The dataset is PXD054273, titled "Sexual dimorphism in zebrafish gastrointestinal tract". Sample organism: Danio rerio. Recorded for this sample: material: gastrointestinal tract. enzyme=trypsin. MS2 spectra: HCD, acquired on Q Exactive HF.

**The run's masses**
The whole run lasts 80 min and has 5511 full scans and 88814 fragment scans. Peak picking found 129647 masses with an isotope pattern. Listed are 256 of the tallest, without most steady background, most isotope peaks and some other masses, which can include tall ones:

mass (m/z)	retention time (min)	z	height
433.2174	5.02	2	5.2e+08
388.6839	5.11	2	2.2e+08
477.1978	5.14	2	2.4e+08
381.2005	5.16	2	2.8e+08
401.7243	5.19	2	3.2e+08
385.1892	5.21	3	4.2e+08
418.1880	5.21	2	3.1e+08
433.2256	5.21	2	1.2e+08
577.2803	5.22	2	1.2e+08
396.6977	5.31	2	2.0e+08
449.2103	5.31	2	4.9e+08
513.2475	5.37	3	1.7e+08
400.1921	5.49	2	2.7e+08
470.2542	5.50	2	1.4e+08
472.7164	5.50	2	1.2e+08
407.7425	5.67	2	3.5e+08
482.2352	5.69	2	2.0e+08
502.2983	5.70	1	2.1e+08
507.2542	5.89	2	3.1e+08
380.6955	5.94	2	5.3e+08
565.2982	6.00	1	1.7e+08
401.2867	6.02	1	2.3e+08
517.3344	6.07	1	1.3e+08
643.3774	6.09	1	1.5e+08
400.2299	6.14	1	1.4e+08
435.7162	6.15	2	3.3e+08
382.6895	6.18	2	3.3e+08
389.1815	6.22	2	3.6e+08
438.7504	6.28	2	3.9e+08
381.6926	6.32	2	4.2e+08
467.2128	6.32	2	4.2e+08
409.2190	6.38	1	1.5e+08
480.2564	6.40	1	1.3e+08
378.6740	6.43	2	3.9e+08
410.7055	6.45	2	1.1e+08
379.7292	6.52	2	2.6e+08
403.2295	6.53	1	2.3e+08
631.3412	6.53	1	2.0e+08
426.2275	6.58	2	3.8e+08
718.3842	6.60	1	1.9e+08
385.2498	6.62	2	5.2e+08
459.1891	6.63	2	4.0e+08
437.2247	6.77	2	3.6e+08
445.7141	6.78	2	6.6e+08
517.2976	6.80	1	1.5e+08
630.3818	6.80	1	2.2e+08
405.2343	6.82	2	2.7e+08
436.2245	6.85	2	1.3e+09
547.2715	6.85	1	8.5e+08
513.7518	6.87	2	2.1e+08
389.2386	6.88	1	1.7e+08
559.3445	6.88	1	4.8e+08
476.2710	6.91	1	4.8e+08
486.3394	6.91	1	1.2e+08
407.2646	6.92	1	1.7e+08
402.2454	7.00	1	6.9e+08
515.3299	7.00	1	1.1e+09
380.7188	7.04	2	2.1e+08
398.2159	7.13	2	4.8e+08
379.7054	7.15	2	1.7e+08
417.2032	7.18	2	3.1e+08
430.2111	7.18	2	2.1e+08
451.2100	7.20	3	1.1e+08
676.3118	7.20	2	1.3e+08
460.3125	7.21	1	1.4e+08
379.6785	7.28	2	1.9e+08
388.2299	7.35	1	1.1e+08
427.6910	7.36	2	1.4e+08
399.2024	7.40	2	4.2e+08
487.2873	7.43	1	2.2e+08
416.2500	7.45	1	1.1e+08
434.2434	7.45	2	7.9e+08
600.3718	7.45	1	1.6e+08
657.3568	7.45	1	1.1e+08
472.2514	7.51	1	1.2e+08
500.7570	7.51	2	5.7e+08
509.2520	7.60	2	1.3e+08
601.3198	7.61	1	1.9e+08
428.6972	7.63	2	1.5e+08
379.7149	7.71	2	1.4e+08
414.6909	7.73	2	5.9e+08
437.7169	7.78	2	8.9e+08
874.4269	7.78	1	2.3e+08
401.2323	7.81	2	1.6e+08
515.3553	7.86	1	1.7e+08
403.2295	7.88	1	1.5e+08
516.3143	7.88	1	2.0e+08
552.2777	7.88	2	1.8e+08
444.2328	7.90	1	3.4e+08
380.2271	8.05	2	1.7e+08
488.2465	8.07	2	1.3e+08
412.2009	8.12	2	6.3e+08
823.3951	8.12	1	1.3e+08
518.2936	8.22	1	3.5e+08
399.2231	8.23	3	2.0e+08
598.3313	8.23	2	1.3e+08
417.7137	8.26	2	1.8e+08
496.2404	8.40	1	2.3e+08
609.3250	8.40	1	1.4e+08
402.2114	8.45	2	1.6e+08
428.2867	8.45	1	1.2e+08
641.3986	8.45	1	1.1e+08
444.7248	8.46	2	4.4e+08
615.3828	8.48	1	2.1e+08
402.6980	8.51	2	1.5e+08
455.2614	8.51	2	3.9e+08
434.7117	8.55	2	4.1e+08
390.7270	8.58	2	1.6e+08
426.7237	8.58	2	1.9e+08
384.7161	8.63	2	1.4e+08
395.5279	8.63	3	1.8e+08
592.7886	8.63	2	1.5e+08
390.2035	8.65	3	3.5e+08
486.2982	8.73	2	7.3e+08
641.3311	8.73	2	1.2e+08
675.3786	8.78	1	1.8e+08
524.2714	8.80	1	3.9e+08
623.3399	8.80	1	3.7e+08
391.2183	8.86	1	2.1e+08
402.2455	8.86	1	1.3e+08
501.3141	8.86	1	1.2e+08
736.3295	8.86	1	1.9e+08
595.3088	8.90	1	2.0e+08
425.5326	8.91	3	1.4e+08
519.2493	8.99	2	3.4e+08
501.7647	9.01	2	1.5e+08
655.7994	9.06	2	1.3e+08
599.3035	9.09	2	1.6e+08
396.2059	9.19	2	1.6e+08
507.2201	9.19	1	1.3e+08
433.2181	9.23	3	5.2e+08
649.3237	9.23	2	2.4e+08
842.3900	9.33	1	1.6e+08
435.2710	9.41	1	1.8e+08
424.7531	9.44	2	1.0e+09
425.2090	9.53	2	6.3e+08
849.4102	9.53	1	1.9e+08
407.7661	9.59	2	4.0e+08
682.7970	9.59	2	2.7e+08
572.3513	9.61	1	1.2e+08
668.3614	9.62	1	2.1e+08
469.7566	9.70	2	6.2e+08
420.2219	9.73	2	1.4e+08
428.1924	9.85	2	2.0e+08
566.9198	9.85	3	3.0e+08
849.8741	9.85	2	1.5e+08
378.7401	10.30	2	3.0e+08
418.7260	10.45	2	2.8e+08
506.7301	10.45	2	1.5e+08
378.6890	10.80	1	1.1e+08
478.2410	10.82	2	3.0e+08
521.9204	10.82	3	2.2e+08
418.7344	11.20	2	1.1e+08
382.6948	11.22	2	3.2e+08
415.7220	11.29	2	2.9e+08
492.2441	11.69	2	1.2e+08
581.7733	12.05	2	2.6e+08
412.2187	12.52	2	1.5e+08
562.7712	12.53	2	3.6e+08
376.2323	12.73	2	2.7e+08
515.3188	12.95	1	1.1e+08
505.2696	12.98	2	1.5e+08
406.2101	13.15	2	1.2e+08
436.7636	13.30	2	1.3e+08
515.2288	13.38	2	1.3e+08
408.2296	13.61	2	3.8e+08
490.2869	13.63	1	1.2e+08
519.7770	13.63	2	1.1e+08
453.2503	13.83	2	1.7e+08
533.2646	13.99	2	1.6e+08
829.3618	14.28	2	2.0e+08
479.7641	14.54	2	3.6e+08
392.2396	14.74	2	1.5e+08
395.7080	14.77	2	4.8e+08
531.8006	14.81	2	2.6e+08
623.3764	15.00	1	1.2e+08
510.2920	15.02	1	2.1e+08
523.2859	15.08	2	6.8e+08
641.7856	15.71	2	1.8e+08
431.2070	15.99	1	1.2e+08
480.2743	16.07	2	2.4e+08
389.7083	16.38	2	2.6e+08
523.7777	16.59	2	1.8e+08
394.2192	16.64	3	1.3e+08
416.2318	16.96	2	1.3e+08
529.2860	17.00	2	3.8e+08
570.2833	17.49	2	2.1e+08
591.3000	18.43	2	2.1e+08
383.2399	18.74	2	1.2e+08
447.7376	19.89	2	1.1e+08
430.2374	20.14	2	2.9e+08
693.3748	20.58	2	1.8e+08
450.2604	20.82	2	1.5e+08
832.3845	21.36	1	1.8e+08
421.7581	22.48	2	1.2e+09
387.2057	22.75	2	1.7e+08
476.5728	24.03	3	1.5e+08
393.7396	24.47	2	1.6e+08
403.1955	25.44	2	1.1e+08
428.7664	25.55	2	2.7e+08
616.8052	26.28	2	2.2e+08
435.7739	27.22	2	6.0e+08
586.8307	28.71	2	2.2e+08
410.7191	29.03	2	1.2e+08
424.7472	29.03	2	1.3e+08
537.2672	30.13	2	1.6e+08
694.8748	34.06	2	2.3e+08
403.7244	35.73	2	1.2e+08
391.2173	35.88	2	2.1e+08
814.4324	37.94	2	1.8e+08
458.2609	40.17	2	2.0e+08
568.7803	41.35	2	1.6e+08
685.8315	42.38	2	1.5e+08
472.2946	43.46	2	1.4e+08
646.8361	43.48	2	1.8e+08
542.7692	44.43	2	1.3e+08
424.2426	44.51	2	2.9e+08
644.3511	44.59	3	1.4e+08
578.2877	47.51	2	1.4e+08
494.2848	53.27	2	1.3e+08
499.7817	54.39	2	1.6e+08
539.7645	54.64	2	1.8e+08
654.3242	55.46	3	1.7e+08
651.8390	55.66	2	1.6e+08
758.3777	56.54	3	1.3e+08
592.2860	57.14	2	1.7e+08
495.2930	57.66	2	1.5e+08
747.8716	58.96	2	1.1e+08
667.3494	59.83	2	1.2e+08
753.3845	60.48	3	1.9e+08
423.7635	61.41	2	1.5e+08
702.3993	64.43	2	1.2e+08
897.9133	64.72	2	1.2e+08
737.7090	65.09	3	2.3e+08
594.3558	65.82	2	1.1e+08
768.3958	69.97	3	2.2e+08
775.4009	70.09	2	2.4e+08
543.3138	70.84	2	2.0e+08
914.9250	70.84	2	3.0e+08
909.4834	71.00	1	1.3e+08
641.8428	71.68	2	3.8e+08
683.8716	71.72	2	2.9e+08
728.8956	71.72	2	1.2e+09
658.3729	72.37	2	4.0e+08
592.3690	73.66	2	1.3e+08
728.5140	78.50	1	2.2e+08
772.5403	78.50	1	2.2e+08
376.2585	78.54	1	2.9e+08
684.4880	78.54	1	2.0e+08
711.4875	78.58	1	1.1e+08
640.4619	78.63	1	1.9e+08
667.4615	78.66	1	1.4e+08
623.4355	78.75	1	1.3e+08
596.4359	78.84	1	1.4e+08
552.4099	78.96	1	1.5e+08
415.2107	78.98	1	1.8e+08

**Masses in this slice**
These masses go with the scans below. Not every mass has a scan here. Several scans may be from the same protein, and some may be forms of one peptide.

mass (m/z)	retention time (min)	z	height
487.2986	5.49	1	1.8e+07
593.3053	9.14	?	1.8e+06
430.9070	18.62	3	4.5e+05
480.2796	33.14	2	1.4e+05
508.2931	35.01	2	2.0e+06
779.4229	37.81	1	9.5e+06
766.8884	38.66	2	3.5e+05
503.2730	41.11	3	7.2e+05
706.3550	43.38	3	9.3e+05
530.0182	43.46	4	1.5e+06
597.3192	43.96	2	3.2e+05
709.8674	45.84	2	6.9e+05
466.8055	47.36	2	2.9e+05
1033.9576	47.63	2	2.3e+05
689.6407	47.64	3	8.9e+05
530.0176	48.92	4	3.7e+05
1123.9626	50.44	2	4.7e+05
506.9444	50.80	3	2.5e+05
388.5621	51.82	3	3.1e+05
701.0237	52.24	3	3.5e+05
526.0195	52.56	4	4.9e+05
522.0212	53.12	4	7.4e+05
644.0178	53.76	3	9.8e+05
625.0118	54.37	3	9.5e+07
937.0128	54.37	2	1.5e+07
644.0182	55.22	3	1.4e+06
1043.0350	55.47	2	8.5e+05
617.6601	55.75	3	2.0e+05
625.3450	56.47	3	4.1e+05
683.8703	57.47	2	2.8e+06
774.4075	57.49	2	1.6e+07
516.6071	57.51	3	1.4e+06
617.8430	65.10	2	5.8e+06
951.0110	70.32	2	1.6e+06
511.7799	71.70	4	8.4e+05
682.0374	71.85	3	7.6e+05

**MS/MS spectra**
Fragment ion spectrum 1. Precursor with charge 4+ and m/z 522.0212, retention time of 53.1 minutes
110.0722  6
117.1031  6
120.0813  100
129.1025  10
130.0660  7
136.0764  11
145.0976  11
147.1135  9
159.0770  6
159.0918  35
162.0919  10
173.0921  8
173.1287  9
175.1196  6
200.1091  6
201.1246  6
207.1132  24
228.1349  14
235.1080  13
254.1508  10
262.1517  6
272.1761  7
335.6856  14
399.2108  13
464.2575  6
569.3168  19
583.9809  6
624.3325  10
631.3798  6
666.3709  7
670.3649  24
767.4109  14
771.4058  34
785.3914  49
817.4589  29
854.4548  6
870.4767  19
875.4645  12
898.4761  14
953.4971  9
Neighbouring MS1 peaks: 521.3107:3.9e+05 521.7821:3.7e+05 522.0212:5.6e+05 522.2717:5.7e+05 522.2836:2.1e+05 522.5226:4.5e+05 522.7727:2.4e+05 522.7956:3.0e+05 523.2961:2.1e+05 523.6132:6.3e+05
Possible sequences:
1. FSTGANRPGIWIDTGIHSR | tentative, 50%
2. FSTGANRPGIWIDTGLHSR | tentative, 50%
From: Carboxypeptidase A1 (cpa1, Q4VBJ2)
Ion assignments under the best match:
  175.12 y1
  262.15 y2
  399.21 y3
  200.11 y3^2
  569.32 y5
  670.36 y6
  335.69 y6^2
  785.39 y7
  898.48 y8
  875.46 y16^2
  583.98 y16^3
  235.11 b2
  207.11 a2
  159.08 TG internal
  110.07 imm H
  120.08 imm F
  159.09 imm W

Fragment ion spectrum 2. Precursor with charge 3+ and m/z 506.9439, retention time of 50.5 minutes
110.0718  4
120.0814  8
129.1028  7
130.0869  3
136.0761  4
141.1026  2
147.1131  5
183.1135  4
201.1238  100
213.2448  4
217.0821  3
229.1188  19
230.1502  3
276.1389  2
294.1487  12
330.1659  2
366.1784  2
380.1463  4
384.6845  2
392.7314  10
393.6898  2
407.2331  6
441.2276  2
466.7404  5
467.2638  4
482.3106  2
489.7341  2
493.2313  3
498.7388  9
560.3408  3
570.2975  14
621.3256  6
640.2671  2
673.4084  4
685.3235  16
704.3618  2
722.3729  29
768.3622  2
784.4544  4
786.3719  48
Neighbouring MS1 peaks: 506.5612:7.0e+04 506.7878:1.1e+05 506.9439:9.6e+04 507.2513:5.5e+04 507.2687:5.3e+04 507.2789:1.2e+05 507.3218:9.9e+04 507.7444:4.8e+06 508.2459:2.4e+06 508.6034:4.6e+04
Possible sequences:
1. LKIEKENQELM[Oxidation]K | doubtful, 25%
Ion assignments:
  147.11 y1
  294.15 y2
  407.23 y3
  129.10 y1-H2O
  130.09 y1-NH3
  230.15 y2-CH4SO
  276.14 y2-H2O

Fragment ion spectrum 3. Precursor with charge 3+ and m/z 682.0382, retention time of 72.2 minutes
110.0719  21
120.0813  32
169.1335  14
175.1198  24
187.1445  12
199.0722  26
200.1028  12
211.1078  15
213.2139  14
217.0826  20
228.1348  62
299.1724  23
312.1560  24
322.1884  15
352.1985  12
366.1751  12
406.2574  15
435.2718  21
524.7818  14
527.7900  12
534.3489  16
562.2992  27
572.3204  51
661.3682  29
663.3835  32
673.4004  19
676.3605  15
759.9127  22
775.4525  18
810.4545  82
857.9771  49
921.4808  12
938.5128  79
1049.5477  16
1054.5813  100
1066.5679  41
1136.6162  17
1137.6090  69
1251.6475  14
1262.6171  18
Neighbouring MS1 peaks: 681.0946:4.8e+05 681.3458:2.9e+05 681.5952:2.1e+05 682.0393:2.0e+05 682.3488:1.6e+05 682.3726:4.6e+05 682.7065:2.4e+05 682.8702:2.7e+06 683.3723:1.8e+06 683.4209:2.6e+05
Possible sequences:
1. ESLPVDLHVPFHSLQAVR | fairly confident, 90%
From: Carboxypeptidase A1 (cpa1, Q4VBJ2)
Ion assignments:
  175.12 y1
  673.40 y6
  810.45 y7
  1054.58 y9
  527.79 y9^2
  759.91 y13^2
  857.98 y15^2
  572.32 y15^3
  217.08 b2
  1136.62 y10-NH3
  199.07 b2-H2O
  312.16 b3-H2O
  676.36 precursor-NH3^3
  200.10 QA internal
  299.17 QAV internal
  366.18 DLH internal
  562.30 PVDLH internal
  661.37 PVDLHV internal
  110.07 imm H
  120.08 imm F

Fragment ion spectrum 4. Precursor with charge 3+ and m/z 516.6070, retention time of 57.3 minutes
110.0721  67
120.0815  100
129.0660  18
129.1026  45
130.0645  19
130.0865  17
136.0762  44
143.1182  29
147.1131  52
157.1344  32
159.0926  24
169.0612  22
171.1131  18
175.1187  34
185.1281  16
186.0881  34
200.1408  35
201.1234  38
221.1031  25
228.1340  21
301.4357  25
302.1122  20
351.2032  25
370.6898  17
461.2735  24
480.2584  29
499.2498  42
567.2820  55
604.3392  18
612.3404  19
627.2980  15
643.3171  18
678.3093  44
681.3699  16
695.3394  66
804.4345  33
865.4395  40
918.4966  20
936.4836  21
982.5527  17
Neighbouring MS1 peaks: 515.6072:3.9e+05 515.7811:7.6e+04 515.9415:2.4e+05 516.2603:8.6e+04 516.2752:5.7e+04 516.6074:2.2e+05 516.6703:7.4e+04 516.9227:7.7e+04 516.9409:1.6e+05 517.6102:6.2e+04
Possible sequences:
1. LGQEAIAGLQSEGFK | confident, 99%
From: carbonyl reductase (NADPH) (cbr1l, A0A8N7UZW2)
Ion assignments:
  147.11 y1
  351.20 y3
  567.28 y5
  695.34 y6
  865.44 y8
  936.48 y9
  171.11 b2
  499.25 b5
  612.34 b6
  129.10 y1-H2O
  130.09 y1-NH3
  678.31 y6-NH3
  143.12 a2
  129.07 AG internal
  157.13 AI-CO internal
  185.13 AI internal
  186.09 GQ internal
  120.08 imm F

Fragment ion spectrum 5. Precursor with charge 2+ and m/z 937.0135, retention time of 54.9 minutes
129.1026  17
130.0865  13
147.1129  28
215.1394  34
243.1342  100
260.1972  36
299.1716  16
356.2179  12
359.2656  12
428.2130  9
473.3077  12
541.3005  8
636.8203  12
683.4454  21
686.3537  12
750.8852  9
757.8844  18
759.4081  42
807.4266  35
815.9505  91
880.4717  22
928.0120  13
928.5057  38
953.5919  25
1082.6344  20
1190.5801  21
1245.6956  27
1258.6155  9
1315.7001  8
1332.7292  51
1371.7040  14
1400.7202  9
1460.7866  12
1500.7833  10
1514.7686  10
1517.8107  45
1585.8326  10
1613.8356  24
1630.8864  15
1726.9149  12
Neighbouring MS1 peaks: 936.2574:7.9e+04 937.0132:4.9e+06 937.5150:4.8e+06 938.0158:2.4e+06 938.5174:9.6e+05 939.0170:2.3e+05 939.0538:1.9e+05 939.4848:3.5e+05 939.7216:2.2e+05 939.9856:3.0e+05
Possible sequences:
1. IEIGQSYENRPLNVLK | confident, 99%
From: Carboxypeptidase A1 (cpa1, Q4VBJ2)
Ion assignments:
  147.11 y1
  260.20 y2
  359.27 y3
  473.31 y4
  683.45 y6
  953.59 y8
  1082.63 y9
  1245.70 y10
  1332.73 y11
  1460.79 y12
  1517.81 y13
  759.41 y13^2
  1630.89 y14
  815.95 y14^2
  880.47 y15^2
  243.13 b2
  356.22 b3
  541.30 b5
  1190.58 b10
  1400.72 b12
  1514.77 b13
  757.88 b13^2
  1613.84 b14
  807.43 b14^2
  1726.91 b15
  129.10 y1-H2O
  130.09 y1-NH3
  1315.70 y11-NH3
  1500.78 y13-NH3
  215.14 a2
  1585.83 a14
  928.01 precursor-H2O^2
  928.51 precursor-NH3^2
  299.17 IGQ internal
  428.21 EIGQ internal

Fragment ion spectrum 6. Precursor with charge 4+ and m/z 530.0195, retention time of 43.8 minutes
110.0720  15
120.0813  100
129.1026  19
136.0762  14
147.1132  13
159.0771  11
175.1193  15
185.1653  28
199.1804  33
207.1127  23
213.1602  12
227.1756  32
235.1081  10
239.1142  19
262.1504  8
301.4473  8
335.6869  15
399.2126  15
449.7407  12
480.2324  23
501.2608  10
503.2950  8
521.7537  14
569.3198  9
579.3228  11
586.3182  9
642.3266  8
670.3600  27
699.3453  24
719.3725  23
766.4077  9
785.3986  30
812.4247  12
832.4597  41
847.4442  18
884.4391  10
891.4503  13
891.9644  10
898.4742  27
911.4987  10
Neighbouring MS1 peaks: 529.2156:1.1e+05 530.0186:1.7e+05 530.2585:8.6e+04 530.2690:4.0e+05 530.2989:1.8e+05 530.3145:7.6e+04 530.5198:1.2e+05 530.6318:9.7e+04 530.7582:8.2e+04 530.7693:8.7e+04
Possible sequences:
1. FSTGANRPGIW[Dioxidation]IDTGIHSR | tentative, 45%
2. FSTGANRPGIW[Dioxidation]IDTGLHSR | tentative, 45%
From: Carboxypeptidase A1 (cpa1, Q4VBJ2)
Ion assignments under the best match:
  175.12 y1
  262.15 y2
  399.21 y3
  569.32 y5
  670.36 y6
  335.69 y6^2
  785.40 y7
  898.47 y8
  449.74 y8^2
  891.45 y16^2
  235.11 b2
  501.26 b10^2
  207.11 a2
  159.08 TG internal
  110.07 imm H
  120.08 imm F

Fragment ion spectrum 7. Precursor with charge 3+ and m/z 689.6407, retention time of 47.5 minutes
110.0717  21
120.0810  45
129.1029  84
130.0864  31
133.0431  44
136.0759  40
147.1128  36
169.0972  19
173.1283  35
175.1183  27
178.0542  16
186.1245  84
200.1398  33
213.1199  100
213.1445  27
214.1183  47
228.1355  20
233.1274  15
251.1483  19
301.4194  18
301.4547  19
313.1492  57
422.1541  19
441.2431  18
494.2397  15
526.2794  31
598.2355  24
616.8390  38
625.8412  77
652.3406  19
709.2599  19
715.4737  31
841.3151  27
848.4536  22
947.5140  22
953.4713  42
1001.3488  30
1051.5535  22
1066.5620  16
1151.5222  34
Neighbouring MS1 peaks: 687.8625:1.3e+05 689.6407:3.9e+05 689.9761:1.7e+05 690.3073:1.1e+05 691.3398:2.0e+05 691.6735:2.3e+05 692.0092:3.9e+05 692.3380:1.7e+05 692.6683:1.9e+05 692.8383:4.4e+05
Possible sequences:
1. NVVFHQLDIC[Carbamidomethyl]DQGSC[Carbamidomethyl]M[Oxidation]K | fairly confident, 90%
From: carbonyl reductase (NADPH) (cbr1l, A0A8N7UZW2)
Ion assignments:
  147.11 y1
  598.24 y5
  841.32 y7
  1001.35 y8
  214.12 b2
  953.47 b8
  1066.56 b9
  129.10 y1-H2O
  130.09 y1-NH3
  709.26 y6-NH3
  186.12 a2
  526.28 FHQL internal
  110.07 imm H
  120.08 imm F
  133.04 imm C(cam)

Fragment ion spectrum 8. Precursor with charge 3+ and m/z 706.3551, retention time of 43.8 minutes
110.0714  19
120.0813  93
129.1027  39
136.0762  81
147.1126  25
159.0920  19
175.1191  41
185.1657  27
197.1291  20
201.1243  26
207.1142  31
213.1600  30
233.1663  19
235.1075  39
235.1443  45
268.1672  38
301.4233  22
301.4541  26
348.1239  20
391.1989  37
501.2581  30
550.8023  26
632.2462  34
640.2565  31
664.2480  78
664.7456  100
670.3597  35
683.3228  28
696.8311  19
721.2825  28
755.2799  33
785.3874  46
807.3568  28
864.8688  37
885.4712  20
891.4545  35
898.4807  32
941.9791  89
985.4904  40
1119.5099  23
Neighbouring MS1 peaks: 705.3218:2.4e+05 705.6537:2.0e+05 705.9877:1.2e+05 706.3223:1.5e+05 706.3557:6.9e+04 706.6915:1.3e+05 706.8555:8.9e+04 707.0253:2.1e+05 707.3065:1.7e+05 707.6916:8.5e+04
Possible sequences:
1. FSTGANRPGIW[Dioxidation]IDTGIHSR | doubtful, 20%
2. FSTGANRPGIW[Dioxidation]IDTGLHSR | doubtful, 20%
From: Carboxypeptidase A1 (cpa1, Q4VBJ2), if the peptide is right
Ion assignments under the best match:
  175.12 y1
  670.36 y6
  785.39 y7
  898.48 y8
  891.45 y16^2
  941.98 y17^2
  985.49 y18^2
  235.11 b2
  501.26 b10^2
  207.11 a2
  268.17 PGI internal
  110.07 imm H
  120.08 imm F
  159.09 imm W

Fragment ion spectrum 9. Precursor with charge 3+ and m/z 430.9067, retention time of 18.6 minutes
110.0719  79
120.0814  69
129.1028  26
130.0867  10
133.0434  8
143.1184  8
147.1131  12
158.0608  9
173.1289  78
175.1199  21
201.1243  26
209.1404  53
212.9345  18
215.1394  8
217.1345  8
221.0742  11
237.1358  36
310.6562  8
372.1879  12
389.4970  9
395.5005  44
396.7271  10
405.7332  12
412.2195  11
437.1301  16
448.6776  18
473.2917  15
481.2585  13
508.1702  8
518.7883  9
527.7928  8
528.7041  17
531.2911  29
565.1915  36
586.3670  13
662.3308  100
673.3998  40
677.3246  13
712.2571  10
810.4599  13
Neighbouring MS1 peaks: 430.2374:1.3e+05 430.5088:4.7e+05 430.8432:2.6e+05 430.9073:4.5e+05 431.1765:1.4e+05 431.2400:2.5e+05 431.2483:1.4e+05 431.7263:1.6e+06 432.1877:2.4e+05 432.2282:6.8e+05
Compared with scan 3, the neutral mass is about 753.39 Da lighter. Recurring here: scan 3's y1, y6, y7 and y9^2.
Possible sequences:
1. HVPFHSLQAVR | confident, 99%
From: Carboxypeptidase A1 (cpa1, Q4VBJ2)
Ion assignments:
  175.12 y1
  473.29 y4
  586.37 y5
  673.40 y6
  810.46 y7
  405.73 y7^2
  527.79 y9^2
  237.14 b2
  481.26 b4
  396.73 y7-H2O^2
  518.79 y9-H2O^2
  209.14 a2
  173.13 SL-CO internal
  201.12 SL internal
  110.07 imm H
  120.08 imm F

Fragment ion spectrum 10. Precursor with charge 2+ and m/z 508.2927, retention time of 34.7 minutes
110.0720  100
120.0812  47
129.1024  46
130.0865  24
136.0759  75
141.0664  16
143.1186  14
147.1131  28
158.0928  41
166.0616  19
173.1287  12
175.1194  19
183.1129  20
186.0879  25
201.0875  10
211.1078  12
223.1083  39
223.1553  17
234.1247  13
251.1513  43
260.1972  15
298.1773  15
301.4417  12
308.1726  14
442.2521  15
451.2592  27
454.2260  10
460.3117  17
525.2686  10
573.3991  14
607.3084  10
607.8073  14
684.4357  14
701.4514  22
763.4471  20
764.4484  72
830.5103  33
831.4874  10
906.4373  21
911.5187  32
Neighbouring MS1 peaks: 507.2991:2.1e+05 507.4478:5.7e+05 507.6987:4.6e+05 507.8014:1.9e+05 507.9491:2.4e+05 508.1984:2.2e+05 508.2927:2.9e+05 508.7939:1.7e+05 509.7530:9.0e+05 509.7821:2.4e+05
Possible sequences:
1. NAEQISLLK | confident, 99%
From: Carboxypeptidase A1 (cpa1, Q4VBJ2)
Ion assignments:
  147.11 y1
  260.20 y2
  460.31 y4
  573.40 y5
  701.45 y6
  186.09 b2
  129.10 y1-H2O
  130.09 y1-NH3
  684.44 y6-NH3
  158.09 a2

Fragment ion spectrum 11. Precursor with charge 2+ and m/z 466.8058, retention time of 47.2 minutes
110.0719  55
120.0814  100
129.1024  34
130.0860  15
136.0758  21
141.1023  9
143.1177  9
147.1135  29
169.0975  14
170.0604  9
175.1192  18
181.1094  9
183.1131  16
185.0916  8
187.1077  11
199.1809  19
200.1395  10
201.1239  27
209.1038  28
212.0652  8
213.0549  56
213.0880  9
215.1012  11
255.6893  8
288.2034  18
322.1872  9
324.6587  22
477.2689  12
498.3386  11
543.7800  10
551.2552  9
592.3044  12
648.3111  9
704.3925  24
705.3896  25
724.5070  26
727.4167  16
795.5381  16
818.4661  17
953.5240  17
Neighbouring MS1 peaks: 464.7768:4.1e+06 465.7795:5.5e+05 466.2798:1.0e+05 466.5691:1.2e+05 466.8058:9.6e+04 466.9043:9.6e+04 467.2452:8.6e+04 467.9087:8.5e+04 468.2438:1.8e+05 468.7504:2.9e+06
Possible sequences:
1. HALLPILR | confident, 99%
From: carbonyl reductase (NADPH) (cbr1l, A0A8N7UZW2)
Ion assignments:
  175.12 y1
  288.20 y2
  498.34 y4
  724.51 y6
  795.54 y7
  209.10 b2
  322.19 b3
  181.11 a2
  110.07 imm H

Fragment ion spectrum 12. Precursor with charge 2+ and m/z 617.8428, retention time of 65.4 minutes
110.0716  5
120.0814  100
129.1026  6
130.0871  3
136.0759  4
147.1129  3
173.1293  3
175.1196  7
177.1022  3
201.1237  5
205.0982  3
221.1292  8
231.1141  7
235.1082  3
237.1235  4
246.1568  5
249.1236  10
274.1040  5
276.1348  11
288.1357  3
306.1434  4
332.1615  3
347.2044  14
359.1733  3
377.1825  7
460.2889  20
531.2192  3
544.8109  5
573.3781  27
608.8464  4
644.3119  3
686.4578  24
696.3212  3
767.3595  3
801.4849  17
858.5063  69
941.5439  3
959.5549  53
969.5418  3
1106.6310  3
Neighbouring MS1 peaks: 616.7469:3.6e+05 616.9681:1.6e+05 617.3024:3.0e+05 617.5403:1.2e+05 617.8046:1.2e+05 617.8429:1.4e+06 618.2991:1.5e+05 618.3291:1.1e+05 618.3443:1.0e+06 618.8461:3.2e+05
Possible sequences:
1. AGFTGDILLTAR | confident, 99%
From: carbonyl reductase (NADPH) (cbr1l, A0A8N7UZW2)
Ion assignments:
  175.12 y1
  246.16 y2
  347.20 y3
  460.29 y4
  573.38 y5
  686.46 y6
  801.48 y7
  858.51 y8
  959.55 y9
  1106.63 y10
  276.13 b3
  377.18 b4
  941.54 y9-H2O
  544.81 y10-H2O^2
  359.17 b4-H2O
  531.22 b6-H2O
  644.31 b7-H2O
  177.10 GF-CO internal
  205.10 GF internal
  221.13 FT-CO internal
  231.11 FT-H2O internal
  249.12 FT internal
  274.10 TGD internal
  288.14 GFT-H2O internal
  306.14 GFT internal
  120.08 imm F

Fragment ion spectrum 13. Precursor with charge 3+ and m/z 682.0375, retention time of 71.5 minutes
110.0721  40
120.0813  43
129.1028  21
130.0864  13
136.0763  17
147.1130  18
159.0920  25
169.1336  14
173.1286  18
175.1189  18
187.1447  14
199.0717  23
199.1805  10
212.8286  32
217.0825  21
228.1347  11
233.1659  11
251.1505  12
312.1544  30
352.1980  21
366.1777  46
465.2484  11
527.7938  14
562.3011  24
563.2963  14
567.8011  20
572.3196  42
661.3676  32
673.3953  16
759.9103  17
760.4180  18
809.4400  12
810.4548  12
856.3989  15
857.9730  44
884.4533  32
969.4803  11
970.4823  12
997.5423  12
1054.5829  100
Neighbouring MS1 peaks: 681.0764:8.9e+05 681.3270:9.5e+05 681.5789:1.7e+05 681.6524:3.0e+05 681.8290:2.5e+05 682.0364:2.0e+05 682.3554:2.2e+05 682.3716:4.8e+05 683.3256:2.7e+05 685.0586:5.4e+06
The same precursor as scan 3. Recurring here: that scan's y1, y6, y7, y9, y9^2, y13^2, y15^2 and y15^3.
Possible sequences:
1. ESLPVDLHVPFHSLQAVR | fairly confident, 90%
From: Carboxypeptidase A1 (cpa1, Q4VBJ2)
Ion assignments:
  175.12 y1
  673.40 y6
  810.45 y7
  1054.58 y9
  527.79 y9^2
  759.91 y13^2
  809.44 y14^2
  857.97 y15^2
  572.32 y15^3
  217.08 b2
  199.07 b2-H2O
  312.15 b3-H2O
  251.15 LH internal
  366.18 DLH internal
  465.25 VDLH internal
  562.30 PVDLH internal
  661.37 PVDLHV internal
  110.07 imm H
  120.08 imm F
  760.42 y13^2 M+1

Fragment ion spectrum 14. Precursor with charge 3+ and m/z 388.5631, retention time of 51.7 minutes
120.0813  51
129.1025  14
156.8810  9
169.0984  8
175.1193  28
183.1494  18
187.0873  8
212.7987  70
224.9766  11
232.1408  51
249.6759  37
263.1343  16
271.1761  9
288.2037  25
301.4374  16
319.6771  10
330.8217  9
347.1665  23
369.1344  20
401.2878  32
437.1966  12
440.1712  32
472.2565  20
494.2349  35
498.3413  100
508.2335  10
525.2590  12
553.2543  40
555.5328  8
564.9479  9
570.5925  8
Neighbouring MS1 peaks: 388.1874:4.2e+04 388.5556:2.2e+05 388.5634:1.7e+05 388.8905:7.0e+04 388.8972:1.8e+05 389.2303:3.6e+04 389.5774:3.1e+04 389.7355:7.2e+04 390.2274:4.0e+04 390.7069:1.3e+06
Compared with scan 11, this peptide measures about 231.07 Da heavier. The peaks in common include scan 11's y1, y2 and y4. Moved by the same mass: that scan's b2 to 440.17 (b4 here), b3 to 553.25 (b5 here).
Possible sequences:
1. AC[Carbamidomethyl]HALLPILR | confident, 99%
From: carbonyl reductase (NADPH) (cbr1l, A0A8N7UZW2)
Ion assignments:
  175.12 y1
  288.20 y2
  401.29 y3
  498.34 y4
  249.68 y4^2
  369.13 b3
  440.17 b4
  553.25 b5
  271.18 y2-NH3
  525.26 a5

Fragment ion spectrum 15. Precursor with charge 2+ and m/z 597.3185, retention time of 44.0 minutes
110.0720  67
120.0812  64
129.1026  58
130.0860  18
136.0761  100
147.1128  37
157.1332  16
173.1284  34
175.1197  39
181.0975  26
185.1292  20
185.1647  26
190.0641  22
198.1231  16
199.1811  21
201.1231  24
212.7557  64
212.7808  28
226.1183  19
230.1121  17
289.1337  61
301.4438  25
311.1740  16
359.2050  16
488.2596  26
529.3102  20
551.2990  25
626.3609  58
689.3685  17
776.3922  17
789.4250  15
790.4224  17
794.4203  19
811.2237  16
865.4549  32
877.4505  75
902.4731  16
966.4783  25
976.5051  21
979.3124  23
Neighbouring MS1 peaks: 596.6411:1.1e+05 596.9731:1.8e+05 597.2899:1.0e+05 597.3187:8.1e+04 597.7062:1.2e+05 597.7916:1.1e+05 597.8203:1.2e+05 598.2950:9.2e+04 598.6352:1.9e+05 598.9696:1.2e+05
Possible sequences:
1. VTQASGVWFAK | confident, 99%
From: a variant or close relative of Carboxypeptidase A1 (cpa1, Q4VBJ2)
Ion assignments:
  147.11 y1
  551.30 y4
  794.42 y7
  865.45 y8
  201.12 b2
  129.10 y1-H2O
  130.09 y1-NH3
  488.26 y9-H2O^2
  311.17 b3-H2O
  173.13 a2
  120.08 imm F

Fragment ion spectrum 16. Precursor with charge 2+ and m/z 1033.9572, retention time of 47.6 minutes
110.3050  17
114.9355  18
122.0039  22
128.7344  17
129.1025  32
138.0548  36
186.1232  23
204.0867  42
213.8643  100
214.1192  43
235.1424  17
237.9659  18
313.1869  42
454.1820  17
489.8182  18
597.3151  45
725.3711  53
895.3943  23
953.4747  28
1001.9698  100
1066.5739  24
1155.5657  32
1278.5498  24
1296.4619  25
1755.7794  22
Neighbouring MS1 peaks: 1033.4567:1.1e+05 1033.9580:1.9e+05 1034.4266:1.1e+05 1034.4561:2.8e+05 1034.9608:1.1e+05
Same neutral mass as scan 7, at another charge and at about the same time. The peaks in common include scan 7's b2, b8 and b9.
Possible sequences:
1. NVVFHQLDIC[Carbamidomethyl]DQGSC[Carbamidomethyl]M[Oxidation]K | fairly confident, 90%
From: carbonyl reductase (NADPH) (cbr1l, A0A8N7UZW2)
Ion assignments:
  454.18 y3
  214.12 b2
  313.19 b3
  597.32 b5
  725.37 b6
  953.47 b8
  1066.57 b9
  129.10 y1-H2O
  1278.55 y11-CH4SO
  1755.78 b15-H2O
  186.12 a2

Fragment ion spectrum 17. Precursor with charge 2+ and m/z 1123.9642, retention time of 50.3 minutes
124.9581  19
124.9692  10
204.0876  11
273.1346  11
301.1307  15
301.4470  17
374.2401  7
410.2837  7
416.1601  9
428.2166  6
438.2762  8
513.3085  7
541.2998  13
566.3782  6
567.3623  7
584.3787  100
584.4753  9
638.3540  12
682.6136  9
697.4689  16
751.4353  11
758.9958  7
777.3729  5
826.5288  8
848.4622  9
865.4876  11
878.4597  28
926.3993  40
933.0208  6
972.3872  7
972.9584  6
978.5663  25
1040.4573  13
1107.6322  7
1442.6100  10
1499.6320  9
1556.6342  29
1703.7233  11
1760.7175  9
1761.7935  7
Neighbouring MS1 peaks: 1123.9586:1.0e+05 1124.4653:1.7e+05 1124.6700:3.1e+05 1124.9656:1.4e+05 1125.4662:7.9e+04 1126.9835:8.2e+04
Possible sequences:
1. NWDAGFGGGGSSNNPC[Carbamidomethyl]TETYR | fairly confident, 90%
From: a variant or close relative of Carboxypeptidase A1 (cpa1, Q4VBJ2)
Ion assignments:
  1040.46 y8
  1442.61 y13
  1499.63 y14
  1703.72 y16
  301.13 b2
  416.16 b3
  273.13 a2

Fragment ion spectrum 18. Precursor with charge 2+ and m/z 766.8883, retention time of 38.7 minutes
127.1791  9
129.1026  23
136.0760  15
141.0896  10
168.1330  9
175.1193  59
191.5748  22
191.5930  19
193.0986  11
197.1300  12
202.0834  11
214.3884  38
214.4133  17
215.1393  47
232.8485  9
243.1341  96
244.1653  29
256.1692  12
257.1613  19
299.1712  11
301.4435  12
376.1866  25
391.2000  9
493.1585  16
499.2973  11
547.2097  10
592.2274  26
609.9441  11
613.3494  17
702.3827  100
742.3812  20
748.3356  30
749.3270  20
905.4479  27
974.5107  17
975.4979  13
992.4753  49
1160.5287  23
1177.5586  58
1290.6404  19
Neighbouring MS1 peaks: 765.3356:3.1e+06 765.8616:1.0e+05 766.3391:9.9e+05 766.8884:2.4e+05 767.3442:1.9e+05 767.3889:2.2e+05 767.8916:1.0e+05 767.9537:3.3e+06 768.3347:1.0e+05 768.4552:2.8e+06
Relative to scan 5, the neutral mass is about 340.25 Da lighter. Recurring here: scan 5's b2. Moved by the same mass: that scan's y8 to 613.35 (y5 here), y9 to 742.38 (y6 here), y10 to 905.45 (y7 here), y11 to 992.48 (y8 here), y13 to 1177.56 (y10 here).
Possible sequences:
1. IEIGQSYENRPLN | confident, 99%
From: Carboxypeptidase A1 (cpa1, Q4VBJ2)
Ion assignments:
  499.30 y4
  613.35 y5
  742.38 y6
  905.45 y7
  992.48 y8
  1177.56 y10
  1290.64 y11
  243.13 b2
  1160.53 y10-NH3
  215.14 a2
  299.17 IGQ internal
  136.08 imm Y

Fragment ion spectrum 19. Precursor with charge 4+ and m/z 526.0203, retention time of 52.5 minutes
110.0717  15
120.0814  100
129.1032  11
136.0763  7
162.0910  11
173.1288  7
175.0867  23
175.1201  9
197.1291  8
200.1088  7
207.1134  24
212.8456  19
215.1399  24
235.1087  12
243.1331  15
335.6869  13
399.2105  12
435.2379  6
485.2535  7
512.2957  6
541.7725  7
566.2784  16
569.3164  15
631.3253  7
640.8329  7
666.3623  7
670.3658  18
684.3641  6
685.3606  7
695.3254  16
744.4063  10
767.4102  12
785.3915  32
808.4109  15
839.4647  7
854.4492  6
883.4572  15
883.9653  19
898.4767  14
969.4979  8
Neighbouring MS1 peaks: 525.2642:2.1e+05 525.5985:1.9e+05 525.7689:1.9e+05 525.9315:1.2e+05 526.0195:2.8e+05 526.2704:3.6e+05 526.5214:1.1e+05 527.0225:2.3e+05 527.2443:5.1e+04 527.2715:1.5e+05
Possible sequences:
1. FSTGANRP[Oxidation]GIWIDTGIHSR | tentative, 55%
2. FSTGANRPGIW[Oxidation]IDTGIHSR | doubtful, 10%
3. FSTGANRPGIW[Oxidation]IDTGLHSR | doubtful, 10%
From: Carboxypeptidase A1 (cpa1, Q4VBJ2), if the peptide is right
Ion assignments under the best match:
  175.12 y1
  399.21 y3
  200.11 y3^2
  512.30 y4
  569.32 y5
  670.37 y6
  335.69 y6^2
  785.39 y7
  898.48 y8
  684.36 y12^2
  883.46 y16^2
  235.11 b2
  207.11 a2
  110.07 imm H
  120.08 imm F
  883.97 y16^2 M+1

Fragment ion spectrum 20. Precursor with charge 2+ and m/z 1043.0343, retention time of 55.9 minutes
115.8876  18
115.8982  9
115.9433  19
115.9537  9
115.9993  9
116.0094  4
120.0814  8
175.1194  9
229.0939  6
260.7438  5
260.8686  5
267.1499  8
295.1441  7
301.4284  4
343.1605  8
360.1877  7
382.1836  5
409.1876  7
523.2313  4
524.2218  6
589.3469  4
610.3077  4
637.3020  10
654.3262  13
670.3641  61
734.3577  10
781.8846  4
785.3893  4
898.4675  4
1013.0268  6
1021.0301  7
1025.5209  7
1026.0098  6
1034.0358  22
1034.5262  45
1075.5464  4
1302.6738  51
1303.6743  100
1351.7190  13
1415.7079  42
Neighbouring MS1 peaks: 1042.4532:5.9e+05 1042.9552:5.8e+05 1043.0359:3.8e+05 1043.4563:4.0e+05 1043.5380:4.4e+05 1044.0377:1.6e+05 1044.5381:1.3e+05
Possible sequences:
1. FSTGANRPGIWIDTGIHSR | tentative, 45%
2. FSTGANRPGIWIDTGLHSR | tentative, 45%
From: Carboxypeptidase A1 (cpa1, Q4VBJ2)
Ion assignments under the best match:
  175.12 y1
  670.36 y6
  785.39 y7
  898.47 y8
  1351.72 y12
  734.36 b7
  1415.71 b13
  382.18 y3-NH3
  1034.04 precursor-H2O^2
  1034.53 precursor-NH3^2
  120.08 imm F

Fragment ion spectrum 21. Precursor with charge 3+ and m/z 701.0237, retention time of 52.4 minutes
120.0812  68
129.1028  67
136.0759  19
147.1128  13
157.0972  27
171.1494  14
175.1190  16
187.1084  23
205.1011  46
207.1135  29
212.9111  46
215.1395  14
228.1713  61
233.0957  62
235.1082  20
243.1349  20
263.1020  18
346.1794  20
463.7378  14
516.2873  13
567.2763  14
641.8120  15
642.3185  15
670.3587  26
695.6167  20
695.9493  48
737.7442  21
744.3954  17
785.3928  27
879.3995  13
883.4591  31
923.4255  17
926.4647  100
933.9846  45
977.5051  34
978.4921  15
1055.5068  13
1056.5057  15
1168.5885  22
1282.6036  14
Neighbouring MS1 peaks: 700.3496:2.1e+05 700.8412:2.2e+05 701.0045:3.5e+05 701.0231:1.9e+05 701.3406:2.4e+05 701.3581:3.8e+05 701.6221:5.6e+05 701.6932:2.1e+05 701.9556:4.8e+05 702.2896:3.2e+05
Possible sequences:
1. FSTGANRP[Oxidation]GIWIDTGIHSR | doubtful, 30%
From: Carboxypeptidase A1 (cpa1, Q4VBJ2), if the peptide is right
Ion assignments:
  175.12 y1
  670.36 y6
  785.39 y7
  883.46 y16^2
  933.98 y17^2
  977.51 y18^2
  235.11 b2
  207.11 a2
  120.08 imm F

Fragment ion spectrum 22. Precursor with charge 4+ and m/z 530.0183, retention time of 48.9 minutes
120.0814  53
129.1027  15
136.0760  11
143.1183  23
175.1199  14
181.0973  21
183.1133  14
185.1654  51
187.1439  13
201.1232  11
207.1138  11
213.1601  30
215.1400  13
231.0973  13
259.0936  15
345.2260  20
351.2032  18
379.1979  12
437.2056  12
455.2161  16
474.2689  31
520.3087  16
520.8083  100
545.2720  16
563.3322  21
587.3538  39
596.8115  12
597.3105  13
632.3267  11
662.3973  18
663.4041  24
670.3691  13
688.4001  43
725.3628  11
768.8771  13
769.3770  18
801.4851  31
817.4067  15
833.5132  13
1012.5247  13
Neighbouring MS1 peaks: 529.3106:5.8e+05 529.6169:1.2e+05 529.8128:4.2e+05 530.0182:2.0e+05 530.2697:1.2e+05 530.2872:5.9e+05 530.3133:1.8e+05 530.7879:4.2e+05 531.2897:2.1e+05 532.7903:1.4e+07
Possible sequences: none found

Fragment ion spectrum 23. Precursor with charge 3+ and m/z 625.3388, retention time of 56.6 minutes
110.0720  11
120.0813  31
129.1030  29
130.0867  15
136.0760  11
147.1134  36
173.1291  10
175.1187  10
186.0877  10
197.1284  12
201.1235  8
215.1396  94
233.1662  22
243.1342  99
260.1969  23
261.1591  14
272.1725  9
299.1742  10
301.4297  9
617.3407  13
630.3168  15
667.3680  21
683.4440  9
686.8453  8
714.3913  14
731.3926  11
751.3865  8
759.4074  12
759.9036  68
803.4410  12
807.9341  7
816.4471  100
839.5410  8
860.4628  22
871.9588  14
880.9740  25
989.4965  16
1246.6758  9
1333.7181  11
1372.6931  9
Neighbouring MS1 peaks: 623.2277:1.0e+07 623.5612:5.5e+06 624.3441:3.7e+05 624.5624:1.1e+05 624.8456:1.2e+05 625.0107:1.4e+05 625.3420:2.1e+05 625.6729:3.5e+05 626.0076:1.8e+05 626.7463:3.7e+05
Against scan 5, this peptide measures about 0.98 Da heavier. Recurring here: that scan's b2, y1, y2 and y6. Moved by the same mass, divided by the ion's charge: scan 5's y10 to 1246.68, y11 to 1333.72, y13^2 to 759.90, y14^2 to 816.45, y15^2 to 880.97.
Possible sequences:
1. IEIGQSYEN[Deamidated]RPLNVLK | fairly confident, 90%
From: Carboxypeptidase A1 (cpa1, Q4VBJ2)
Ion assignments:
  147.11 y1
  260.20 y2
  683.44 y6
  839.54 y7
  1246.68 y10
  1333.72 y11
  667.37 y11^2
  731.39 y12^2
  759.90 y13^2
  816.45 y14^2
  880.97 y15^2
  243.13 b2
  129.10 y1-H2O
  130.09 y1-NH3
  751.39 y13-NH3^2
  807.93 y14-NH3^2
  871.96 y15-H2O^2
  215.14 a2
  186.09 GQ internal
  299.17 IGQ internal
  136.08 imm Y

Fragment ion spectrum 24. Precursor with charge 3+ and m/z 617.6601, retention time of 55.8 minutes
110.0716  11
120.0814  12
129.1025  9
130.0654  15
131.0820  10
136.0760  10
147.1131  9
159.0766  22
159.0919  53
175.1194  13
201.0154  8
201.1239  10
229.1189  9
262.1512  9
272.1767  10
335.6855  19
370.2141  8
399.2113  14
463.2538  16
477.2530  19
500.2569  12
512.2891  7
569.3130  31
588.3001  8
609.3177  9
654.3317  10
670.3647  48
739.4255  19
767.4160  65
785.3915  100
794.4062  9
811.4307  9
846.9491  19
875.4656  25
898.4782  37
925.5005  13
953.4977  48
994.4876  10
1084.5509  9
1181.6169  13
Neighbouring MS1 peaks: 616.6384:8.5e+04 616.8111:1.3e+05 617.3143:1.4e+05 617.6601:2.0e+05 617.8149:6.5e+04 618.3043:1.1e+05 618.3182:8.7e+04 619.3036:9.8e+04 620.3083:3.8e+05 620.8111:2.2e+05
Possible sequences:
1. TGANRPGIWIDTGIHSR | tentative, 50%
2. TGANRPGIWIDTGLHSR | tentative, 50%
From: Carboxypeptidase A1 (cpa1, Q4VBJ2)
Ion assignments under the best match:
  175.12 y1
  262.15 y2
  399.21 y3
  512.29 y4
  569.31 y5
  670.36 y6
  335.69 y6^2
  785.39 y7
  898.48 y8
  1084.55 y9
  811.43 y14^2
  846.95 y15^2
  875.47 y16^2
  159.08 b2
  500.26 b5
  654.33 b7
  767.42 b8
  953.50 b9
  477.25 b9^2
  1181.62 b11
  131.08 a2
  739.43 a8
  925.50 a9
  201.12 ID-CO internal
  229.12 ID internal
  110.07 imm H
  159.09 imm W

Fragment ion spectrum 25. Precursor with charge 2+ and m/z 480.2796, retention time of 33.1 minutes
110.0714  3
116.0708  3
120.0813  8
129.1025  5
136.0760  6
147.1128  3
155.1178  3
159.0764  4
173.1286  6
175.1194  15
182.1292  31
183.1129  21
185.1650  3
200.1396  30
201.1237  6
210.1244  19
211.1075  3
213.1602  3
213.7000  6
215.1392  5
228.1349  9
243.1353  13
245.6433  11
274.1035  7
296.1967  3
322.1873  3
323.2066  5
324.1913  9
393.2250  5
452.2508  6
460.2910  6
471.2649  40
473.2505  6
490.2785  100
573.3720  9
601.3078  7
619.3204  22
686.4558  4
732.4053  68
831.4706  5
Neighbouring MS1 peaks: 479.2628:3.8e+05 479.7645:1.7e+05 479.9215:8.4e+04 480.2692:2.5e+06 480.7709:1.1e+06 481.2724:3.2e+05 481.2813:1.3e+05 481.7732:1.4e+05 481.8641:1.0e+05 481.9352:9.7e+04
Relative to scan 12, this peptide measures about 275.13 Da lighter. Recurring here: scan 12's y1, y4, y5 and y6.
Possible sequences:
1. TGDILLTAR | fairly confident, 85%
From: carbonyl reductase (NADPH) (cbr1l, A0A8N7UZW2)
Ion assignments:
  175.12 y1
  460.29 y4
  573.37 y5
  686.46 y6
  159.08 b2
  274.10 b3

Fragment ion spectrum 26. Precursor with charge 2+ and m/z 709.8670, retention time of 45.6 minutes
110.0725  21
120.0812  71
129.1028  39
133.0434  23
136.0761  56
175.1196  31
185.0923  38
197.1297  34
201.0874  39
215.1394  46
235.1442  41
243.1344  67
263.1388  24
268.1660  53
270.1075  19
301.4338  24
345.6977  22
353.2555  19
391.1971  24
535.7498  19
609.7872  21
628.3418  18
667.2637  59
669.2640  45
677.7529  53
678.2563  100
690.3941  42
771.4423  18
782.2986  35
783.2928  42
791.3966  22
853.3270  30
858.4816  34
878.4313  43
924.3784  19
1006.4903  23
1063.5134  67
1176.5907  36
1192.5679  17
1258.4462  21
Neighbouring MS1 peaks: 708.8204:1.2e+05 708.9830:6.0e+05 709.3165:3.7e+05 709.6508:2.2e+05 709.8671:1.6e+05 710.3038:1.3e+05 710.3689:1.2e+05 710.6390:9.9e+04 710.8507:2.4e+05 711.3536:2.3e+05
Relative to scan 18, this peptide measures about 114.04 Da lighter. Recurring here: that scan's b2. Moved by the same mass: that scan's y8 to 878.43 (y7 here), y10 to 1063.51 (y9 here), y11 to 1176.59 (y10 here).
Possible sequences:
1. IEIGQSYENRPL | confident, 99%
From: Carboxypeptidase A1 (cpa1, Q4VBJ2)
Ion assignments:
  878.43 y7
  1006.49 y8
  1063.51 y9
  1176.59 y10
  243.13 b2
  628.34 b6
  791.40 b7
  215.14 a2
  136.08 imm Y

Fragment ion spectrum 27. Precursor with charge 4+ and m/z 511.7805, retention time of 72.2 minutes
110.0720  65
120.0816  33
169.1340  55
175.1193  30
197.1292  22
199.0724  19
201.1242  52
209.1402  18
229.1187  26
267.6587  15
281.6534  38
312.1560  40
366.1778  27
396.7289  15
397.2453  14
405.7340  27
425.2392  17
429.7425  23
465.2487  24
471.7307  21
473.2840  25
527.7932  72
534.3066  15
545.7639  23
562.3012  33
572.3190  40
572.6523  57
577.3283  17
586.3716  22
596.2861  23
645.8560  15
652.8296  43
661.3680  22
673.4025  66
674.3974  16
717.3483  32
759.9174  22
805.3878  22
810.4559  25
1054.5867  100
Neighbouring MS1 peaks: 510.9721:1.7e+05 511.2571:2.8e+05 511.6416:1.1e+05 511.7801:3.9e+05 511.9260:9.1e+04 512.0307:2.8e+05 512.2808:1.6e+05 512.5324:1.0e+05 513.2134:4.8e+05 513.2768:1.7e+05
The same neutral mass as scan 3, at another charge and at about the same time. Shared peaks include scan 3's y1, y6, y7, y9, y9^2, y13^2 and y15^3.
Possible sequences:
1. ESLPVDLHVPFHSLQAVR | confident, 99%
From: Carboxypeptidase A1 (cpa1, Q4VBJ2)
Ion assignments:
  175.12 y1
  473.28 y4
  586.37 y5
  673.40 y6
  810.46 y7
  405.73 y7^2
  1054.59 y9
  527.79 y9^2
  577.33 y10^2
  645.86 y11^2
  759.92 y13^2
  572.32 y15^3
  396.73 y7-H2O^2
  199.07 b2-H2O
  312.16 b3-H2O
  169.13 PV-CO internal
  197.13 PV internal
  201.12 SL internal
  229.12 DL internal
  366.18 DLH internal
  397.25 SLPV internal
  425.24 LPVD internal
  465.25 VDLH internal
  562.30 PVDLH internal
  661.37 PVDLHV internal
  110.07 imm H
  120.08 imm F
  572.65 y15^3 M+1

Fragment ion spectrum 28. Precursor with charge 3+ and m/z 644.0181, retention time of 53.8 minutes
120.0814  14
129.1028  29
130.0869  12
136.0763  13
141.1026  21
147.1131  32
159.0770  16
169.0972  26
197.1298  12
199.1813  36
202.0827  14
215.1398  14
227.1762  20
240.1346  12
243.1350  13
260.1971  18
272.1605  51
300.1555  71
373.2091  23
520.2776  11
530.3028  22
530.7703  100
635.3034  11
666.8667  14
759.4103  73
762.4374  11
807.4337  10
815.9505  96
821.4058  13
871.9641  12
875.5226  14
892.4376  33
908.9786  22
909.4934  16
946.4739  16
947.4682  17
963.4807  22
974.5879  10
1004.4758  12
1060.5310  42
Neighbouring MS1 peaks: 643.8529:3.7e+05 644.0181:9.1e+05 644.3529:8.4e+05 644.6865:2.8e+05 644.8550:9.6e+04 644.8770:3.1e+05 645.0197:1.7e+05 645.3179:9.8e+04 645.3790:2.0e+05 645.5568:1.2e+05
Possible sequences:
1. IE[Carbamidomethyl]IGQSYENRPLNVLK | tentative, 40%
From: Carboxypeptidase A1 (cpa1, Q4VBJ2), if the peptide is right
Ion assignments:
  147.11 y1
  260.20 y2
  666.87 y11^2
  759.41 y13^2
  815.95 y14^2
  908.98 y15^2
  300.16 b2
  129.10 y1-H2O
  130.09 y1-NH3
  807.43 y14-NH3^2
  272.16 a2
  136.08 imm Y

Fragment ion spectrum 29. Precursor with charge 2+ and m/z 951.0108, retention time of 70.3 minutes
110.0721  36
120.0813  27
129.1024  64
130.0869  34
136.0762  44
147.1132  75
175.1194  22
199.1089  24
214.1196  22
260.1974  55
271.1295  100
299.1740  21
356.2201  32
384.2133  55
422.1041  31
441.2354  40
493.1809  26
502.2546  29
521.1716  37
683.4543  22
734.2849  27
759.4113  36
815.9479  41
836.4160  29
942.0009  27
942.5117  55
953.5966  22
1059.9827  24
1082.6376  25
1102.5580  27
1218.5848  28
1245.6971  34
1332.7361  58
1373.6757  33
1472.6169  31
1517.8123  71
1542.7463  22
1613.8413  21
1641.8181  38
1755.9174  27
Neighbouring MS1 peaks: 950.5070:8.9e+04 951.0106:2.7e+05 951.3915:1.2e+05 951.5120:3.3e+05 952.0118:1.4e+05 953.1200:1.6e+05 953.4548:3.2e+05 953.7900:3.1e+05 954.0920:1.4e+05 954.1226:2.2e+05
Relative to scan 5, the neutral mass is about 27.99 Da heavier. The peaks in common include scan 5's y6, y8, y9, y10, y11, y13, y13^2 and y14^2. Shifted by that mass: scan 5's b2 to 271.13, b3 to 384.21, b10 to 1218.58, b13 to 1542.75, b14 to 1641.82.
Possible sequences:
1. [Formyl]-IEIGQSYENRPLNVLK | fairly confident, 90%
From: Carboxypeptidase A1 (cpa1, Q4VBJ2)
Ion assignments:
  147.11 y1
  260.20 y2
  683.45 y6
  953.60 y8
  1082.64 y9
  1245.70 y10
  1332.74 y11
  1517.81 y13
  759.41 y13^2
  815.95 y14^2
  271.13 b2
  384.21 b3
  441.24 b4
  1218.58 b10
  1542.75 b13
  1641.82 b14
  129.10 y1-H2O
  130.09 y1-NH3
  1613.84 y14-NH3
  356.22 a3
  942.00 precursor-H2O^2
  942.51 precursor-NH3^2
  214.12 NV internal
  299.17 IGQ internal
  136.08 imm Y

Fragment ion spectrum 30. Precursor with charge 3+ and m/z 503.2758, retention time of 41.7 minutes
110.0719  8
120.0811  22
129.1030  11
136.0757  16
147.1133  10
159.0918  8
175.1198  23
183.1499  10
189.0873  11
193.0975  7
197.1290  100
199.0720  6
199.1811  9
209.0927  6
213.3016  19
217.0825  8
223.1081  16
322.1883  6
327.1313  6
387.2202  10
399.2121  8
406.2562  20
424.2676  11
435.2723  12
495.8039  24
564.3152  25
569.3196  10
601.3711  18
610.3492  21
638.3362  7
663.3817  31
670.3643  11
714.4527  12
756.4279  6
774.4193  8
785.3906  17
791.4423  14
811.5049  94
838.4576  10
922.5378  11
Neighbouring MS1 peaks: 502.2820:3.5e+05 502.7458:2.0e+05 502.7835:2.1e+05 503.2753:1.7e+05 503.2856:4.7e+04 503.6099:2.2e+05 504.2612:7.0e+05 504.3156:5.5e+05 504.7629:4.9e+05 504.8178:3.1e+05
Possible sequences:
1. RPGIWIDTGIHSR | tentative, 50%
2. RPGIWIDTGLHSR | tentative, 50%
From: Carboxypeptidase A1 (cpa1, Q4VBJ2)
Ion assignments under the best match:
  175.12 y1
  399.21 y3
  569.32 y5
  670.36 y6
  785.39 y7
  424.27 b4
  610.35 b5
  838.46 b7
  406.26 b4-H2O
  110.07 imm H
  159.09 imm W

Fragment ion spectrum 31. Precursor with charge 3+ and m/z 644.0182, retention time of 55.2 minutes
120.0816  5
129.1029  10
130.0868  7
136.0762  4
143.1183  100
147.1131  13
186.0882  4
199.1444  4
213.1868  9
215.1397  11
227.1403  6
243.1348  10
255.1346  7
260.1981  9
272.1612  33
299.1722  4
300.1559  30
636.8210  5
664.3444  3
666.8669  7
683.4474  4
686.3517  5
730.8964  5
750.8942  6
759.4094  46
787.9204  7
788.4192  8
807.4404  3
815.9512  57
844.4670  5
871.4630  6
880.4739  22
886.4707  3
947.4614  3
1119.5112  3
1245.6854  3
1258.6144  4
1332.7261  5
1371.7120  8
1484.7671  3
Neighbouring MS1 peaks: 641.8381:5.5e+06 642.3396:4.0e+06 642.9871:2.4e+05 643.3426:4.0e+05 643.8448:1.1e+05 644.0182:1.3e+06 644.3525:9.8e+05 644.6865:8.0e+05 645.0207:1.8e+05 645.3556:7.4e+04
Relative to scan 5, this peptide measures about 57.02 Da heavier. Recurring here: scan 5's y1, y2, y6, y10, y11, y13^2, y14^2 and y15^2. Moved by the same mass: scan 5's b2 to 300.16.
Possible sequences:
1. [Carbamidomethyl]-IEIGQSYENRPLNVLK | leaning, 80%
2. IE[Carbamidomethyl]IGQSYENRPLNVLK | doubtful, 5%
From: Carboxypeptidase A1 (cpa1, Q4VBJ2)
Ion assignments under the best match:
  147.11 y1
  260.20 y2
  683.45 y6
  1245.69 y10
  1332.73 y11
  666.87 y11^2
  730.90 y12^2
  759.41 y13^2
  815.95 y14^2
  880.47 y15^2
  300.16 b2
  129.10 y1-H2O
  130.09 y1-NH3
  750.89 y13-NH3^2
  807.44 y14-NH3^2
  871.46 y15-H2O^2
  143.12 a1
  272.16 a2
  186.09 GQ internal
  215.14 EI-CO internal
  243.13 EI internal
  299.17 IGQ internal
  136.08 imm Y

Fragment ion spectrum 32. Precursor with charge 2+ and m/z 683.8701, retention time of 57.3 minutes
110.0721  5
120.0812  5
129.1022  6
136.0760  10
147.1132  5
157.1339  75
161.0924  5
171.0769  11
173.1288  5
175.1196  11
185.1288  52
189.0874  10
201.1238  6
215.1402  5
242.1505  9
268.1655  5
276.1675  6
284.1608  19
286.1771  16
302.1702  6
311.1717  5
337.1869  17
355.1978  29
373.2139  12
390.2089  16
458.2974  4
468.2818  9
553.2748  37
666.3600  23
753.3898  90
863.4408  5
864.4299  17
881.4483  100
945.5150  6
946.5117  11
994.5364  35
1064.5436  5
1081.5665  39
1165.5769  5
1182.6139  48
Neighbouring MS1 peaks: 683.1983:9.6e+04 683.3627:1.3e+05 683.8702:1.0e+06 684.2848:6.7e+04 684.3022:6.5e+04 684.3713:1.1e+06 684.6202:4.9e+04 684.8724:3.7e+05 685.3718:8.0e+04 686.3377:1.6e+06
Possible sequences:
1. AITSLQSLYNTR | confident, 99%
From: a variant or close relative of Carboxypeptidase A1 (cpa1, Q4VBJ2)
Ion assignments:
  175.12 y1
  276.17 y2
  390.21 y3
  553.27 y4
  666.36 y5
  753.39 y6
  881.45 y7
  994.54 y8
  1081.57 y9
  1182.61 y10
  185.13 b2
  286.18 b3
  863.44 y7-H2O
  864.43 y7-NH3
  1064.54 y9-NH3
  268.17 b3-H2O
  355.20 b4-H2O
  468.28 b5-H2O
  157.13 a2
  161.09 TS-CO internal
  171.08 TS-H2O internal
  173.13 SL-CO internal
  189.09 TS internal
  201.12 SL internal
  215.14 IT internal
  242.15 LQ internal
  284.16 ITS-H2O internal
  302.17 ITS internal
  136.08 imm Y

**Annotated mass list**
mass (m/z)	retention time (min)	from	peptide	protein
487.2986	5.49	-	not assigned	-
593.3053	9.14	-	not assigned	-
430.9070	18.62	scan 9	HVPFHSLQAVR	cpa1
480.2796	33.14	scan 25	TGDILLTAR	cbr1l
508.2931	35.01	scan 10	NAEQISLLK	cpa1
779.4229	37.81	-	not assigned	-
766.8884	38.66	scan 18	IEIGQSYENRPLN	cpa1
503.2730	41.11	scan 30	RPGIWIDTGIHSR (I or L uncertain)	cpa1
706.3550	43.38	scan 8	FSTGANRPGIW[Dioxidation]IDTGIHSR (only a guess)	cpa1, if the peptide is right
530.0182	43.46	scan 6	FSTGANRPGIW[Dioxidation]IDTGIHSR (I or L uncertain)	cpa1
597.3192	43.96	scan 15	VTQASGVWFAK	a variant or close relative of cpa1
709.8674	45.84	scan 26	IEIGQSYENRPL	cpa1
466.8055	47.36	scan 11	HALLPILR	cbr1l
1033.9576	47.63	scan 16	NVVFHQLDIC[Carbamidomethyl]DQGSC[Carbamidomethyl]M[Oxidation]K	cbr1l
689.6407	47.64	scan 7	NVVFHQLDIC[Carbamidomethyl]DQGSC[Carbamidomethyl]M[Oxidation]K	cbr1l
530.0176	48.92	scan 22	not assigned	-
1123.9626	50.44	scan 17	NWDAGFGGGGSSNNPC[Carbamidomethyl]TETYR	a variant or close relative of cpa1
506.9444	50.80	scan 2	LKIEKENQELM[Oxidation]K (only a guess)	-
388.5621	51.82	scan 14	AC[Carbamidomethyl]HALLPILR	cbr1l
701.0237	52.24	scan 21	FSTGANRP[Oxidation]GIWIDTGIHSR (only a guess)	cpa1, if the peptide is right
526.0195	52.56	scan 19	FSTGANRP[Oxidation]GIWIDTGIHSR (uncertain)	cpa1, if the peptide is right
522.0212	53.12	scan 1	FSTGANRPGIWIDTGIHSR (I or L uncertain)	cpa1
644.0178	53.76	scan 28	IE[Carbamidomethyl]IGQSYENRPLNVLK (only a guess)	cpa1, if the peptide is right
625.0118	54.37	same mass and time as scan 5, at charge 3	IEIGQSYENRPLNVLK	cpa1
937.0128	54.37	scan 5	IEIGQSYENRPLNVLK	cpa1
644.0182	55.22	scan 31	[Carbamidomethyl]-IEIGQSYENRPLNVLK (site uncertain)	cpa1
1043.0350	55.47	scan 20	FSTGANRPGIWIDTGIHSR (I or L uncertain)	cpa1
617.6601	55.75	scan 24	TGANRPGIWIDTGIHSR (I or L uncertain)	cpa1
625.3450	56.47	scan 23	IEIGQSYEN[Deamidated]RPLNVLK	cpa1
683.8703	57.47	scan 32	AITSLQSLYNTR	a variant or close relative of cpa1
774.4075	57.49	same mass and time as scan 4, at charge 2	LGQEAIAGLQSEGFK	cbr1l
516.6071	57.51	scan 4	LGQEAIAGLQSEGFK	cbr1l
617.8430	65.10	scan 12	AGFTGDILLTAR	cbr1l
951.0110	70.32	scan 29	[Formyl]-IEIGQSYENRPLNVLK	cpa1
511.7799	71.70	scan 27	ESLPVDLHVPFHSLQAVR	cpa1
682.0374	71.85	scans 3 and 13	ESLPVDLHVPFHSLQAVR	cpa1

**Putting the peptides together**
- Scans 1, 3, 5, 6, 9, 10, 13, 15, 17, 18, 20, 23, 24, 26, 27, 29, 30, 31 and 32: 12 peptides of Carboxypeptidase A1 (cpa1, Q4VBJ2) or of its close relatives. Scans 8, 19, 21 and 28 may belong here too.
- Scans 4, 7, 11, 12, 14, 16 and 25: 6 peptides of carbonyl reductase (NADPH) (cbr1l, A0A8N7UZW2). These scans cover residues 26-37, 41-72 and 121-130 of its 277 residues.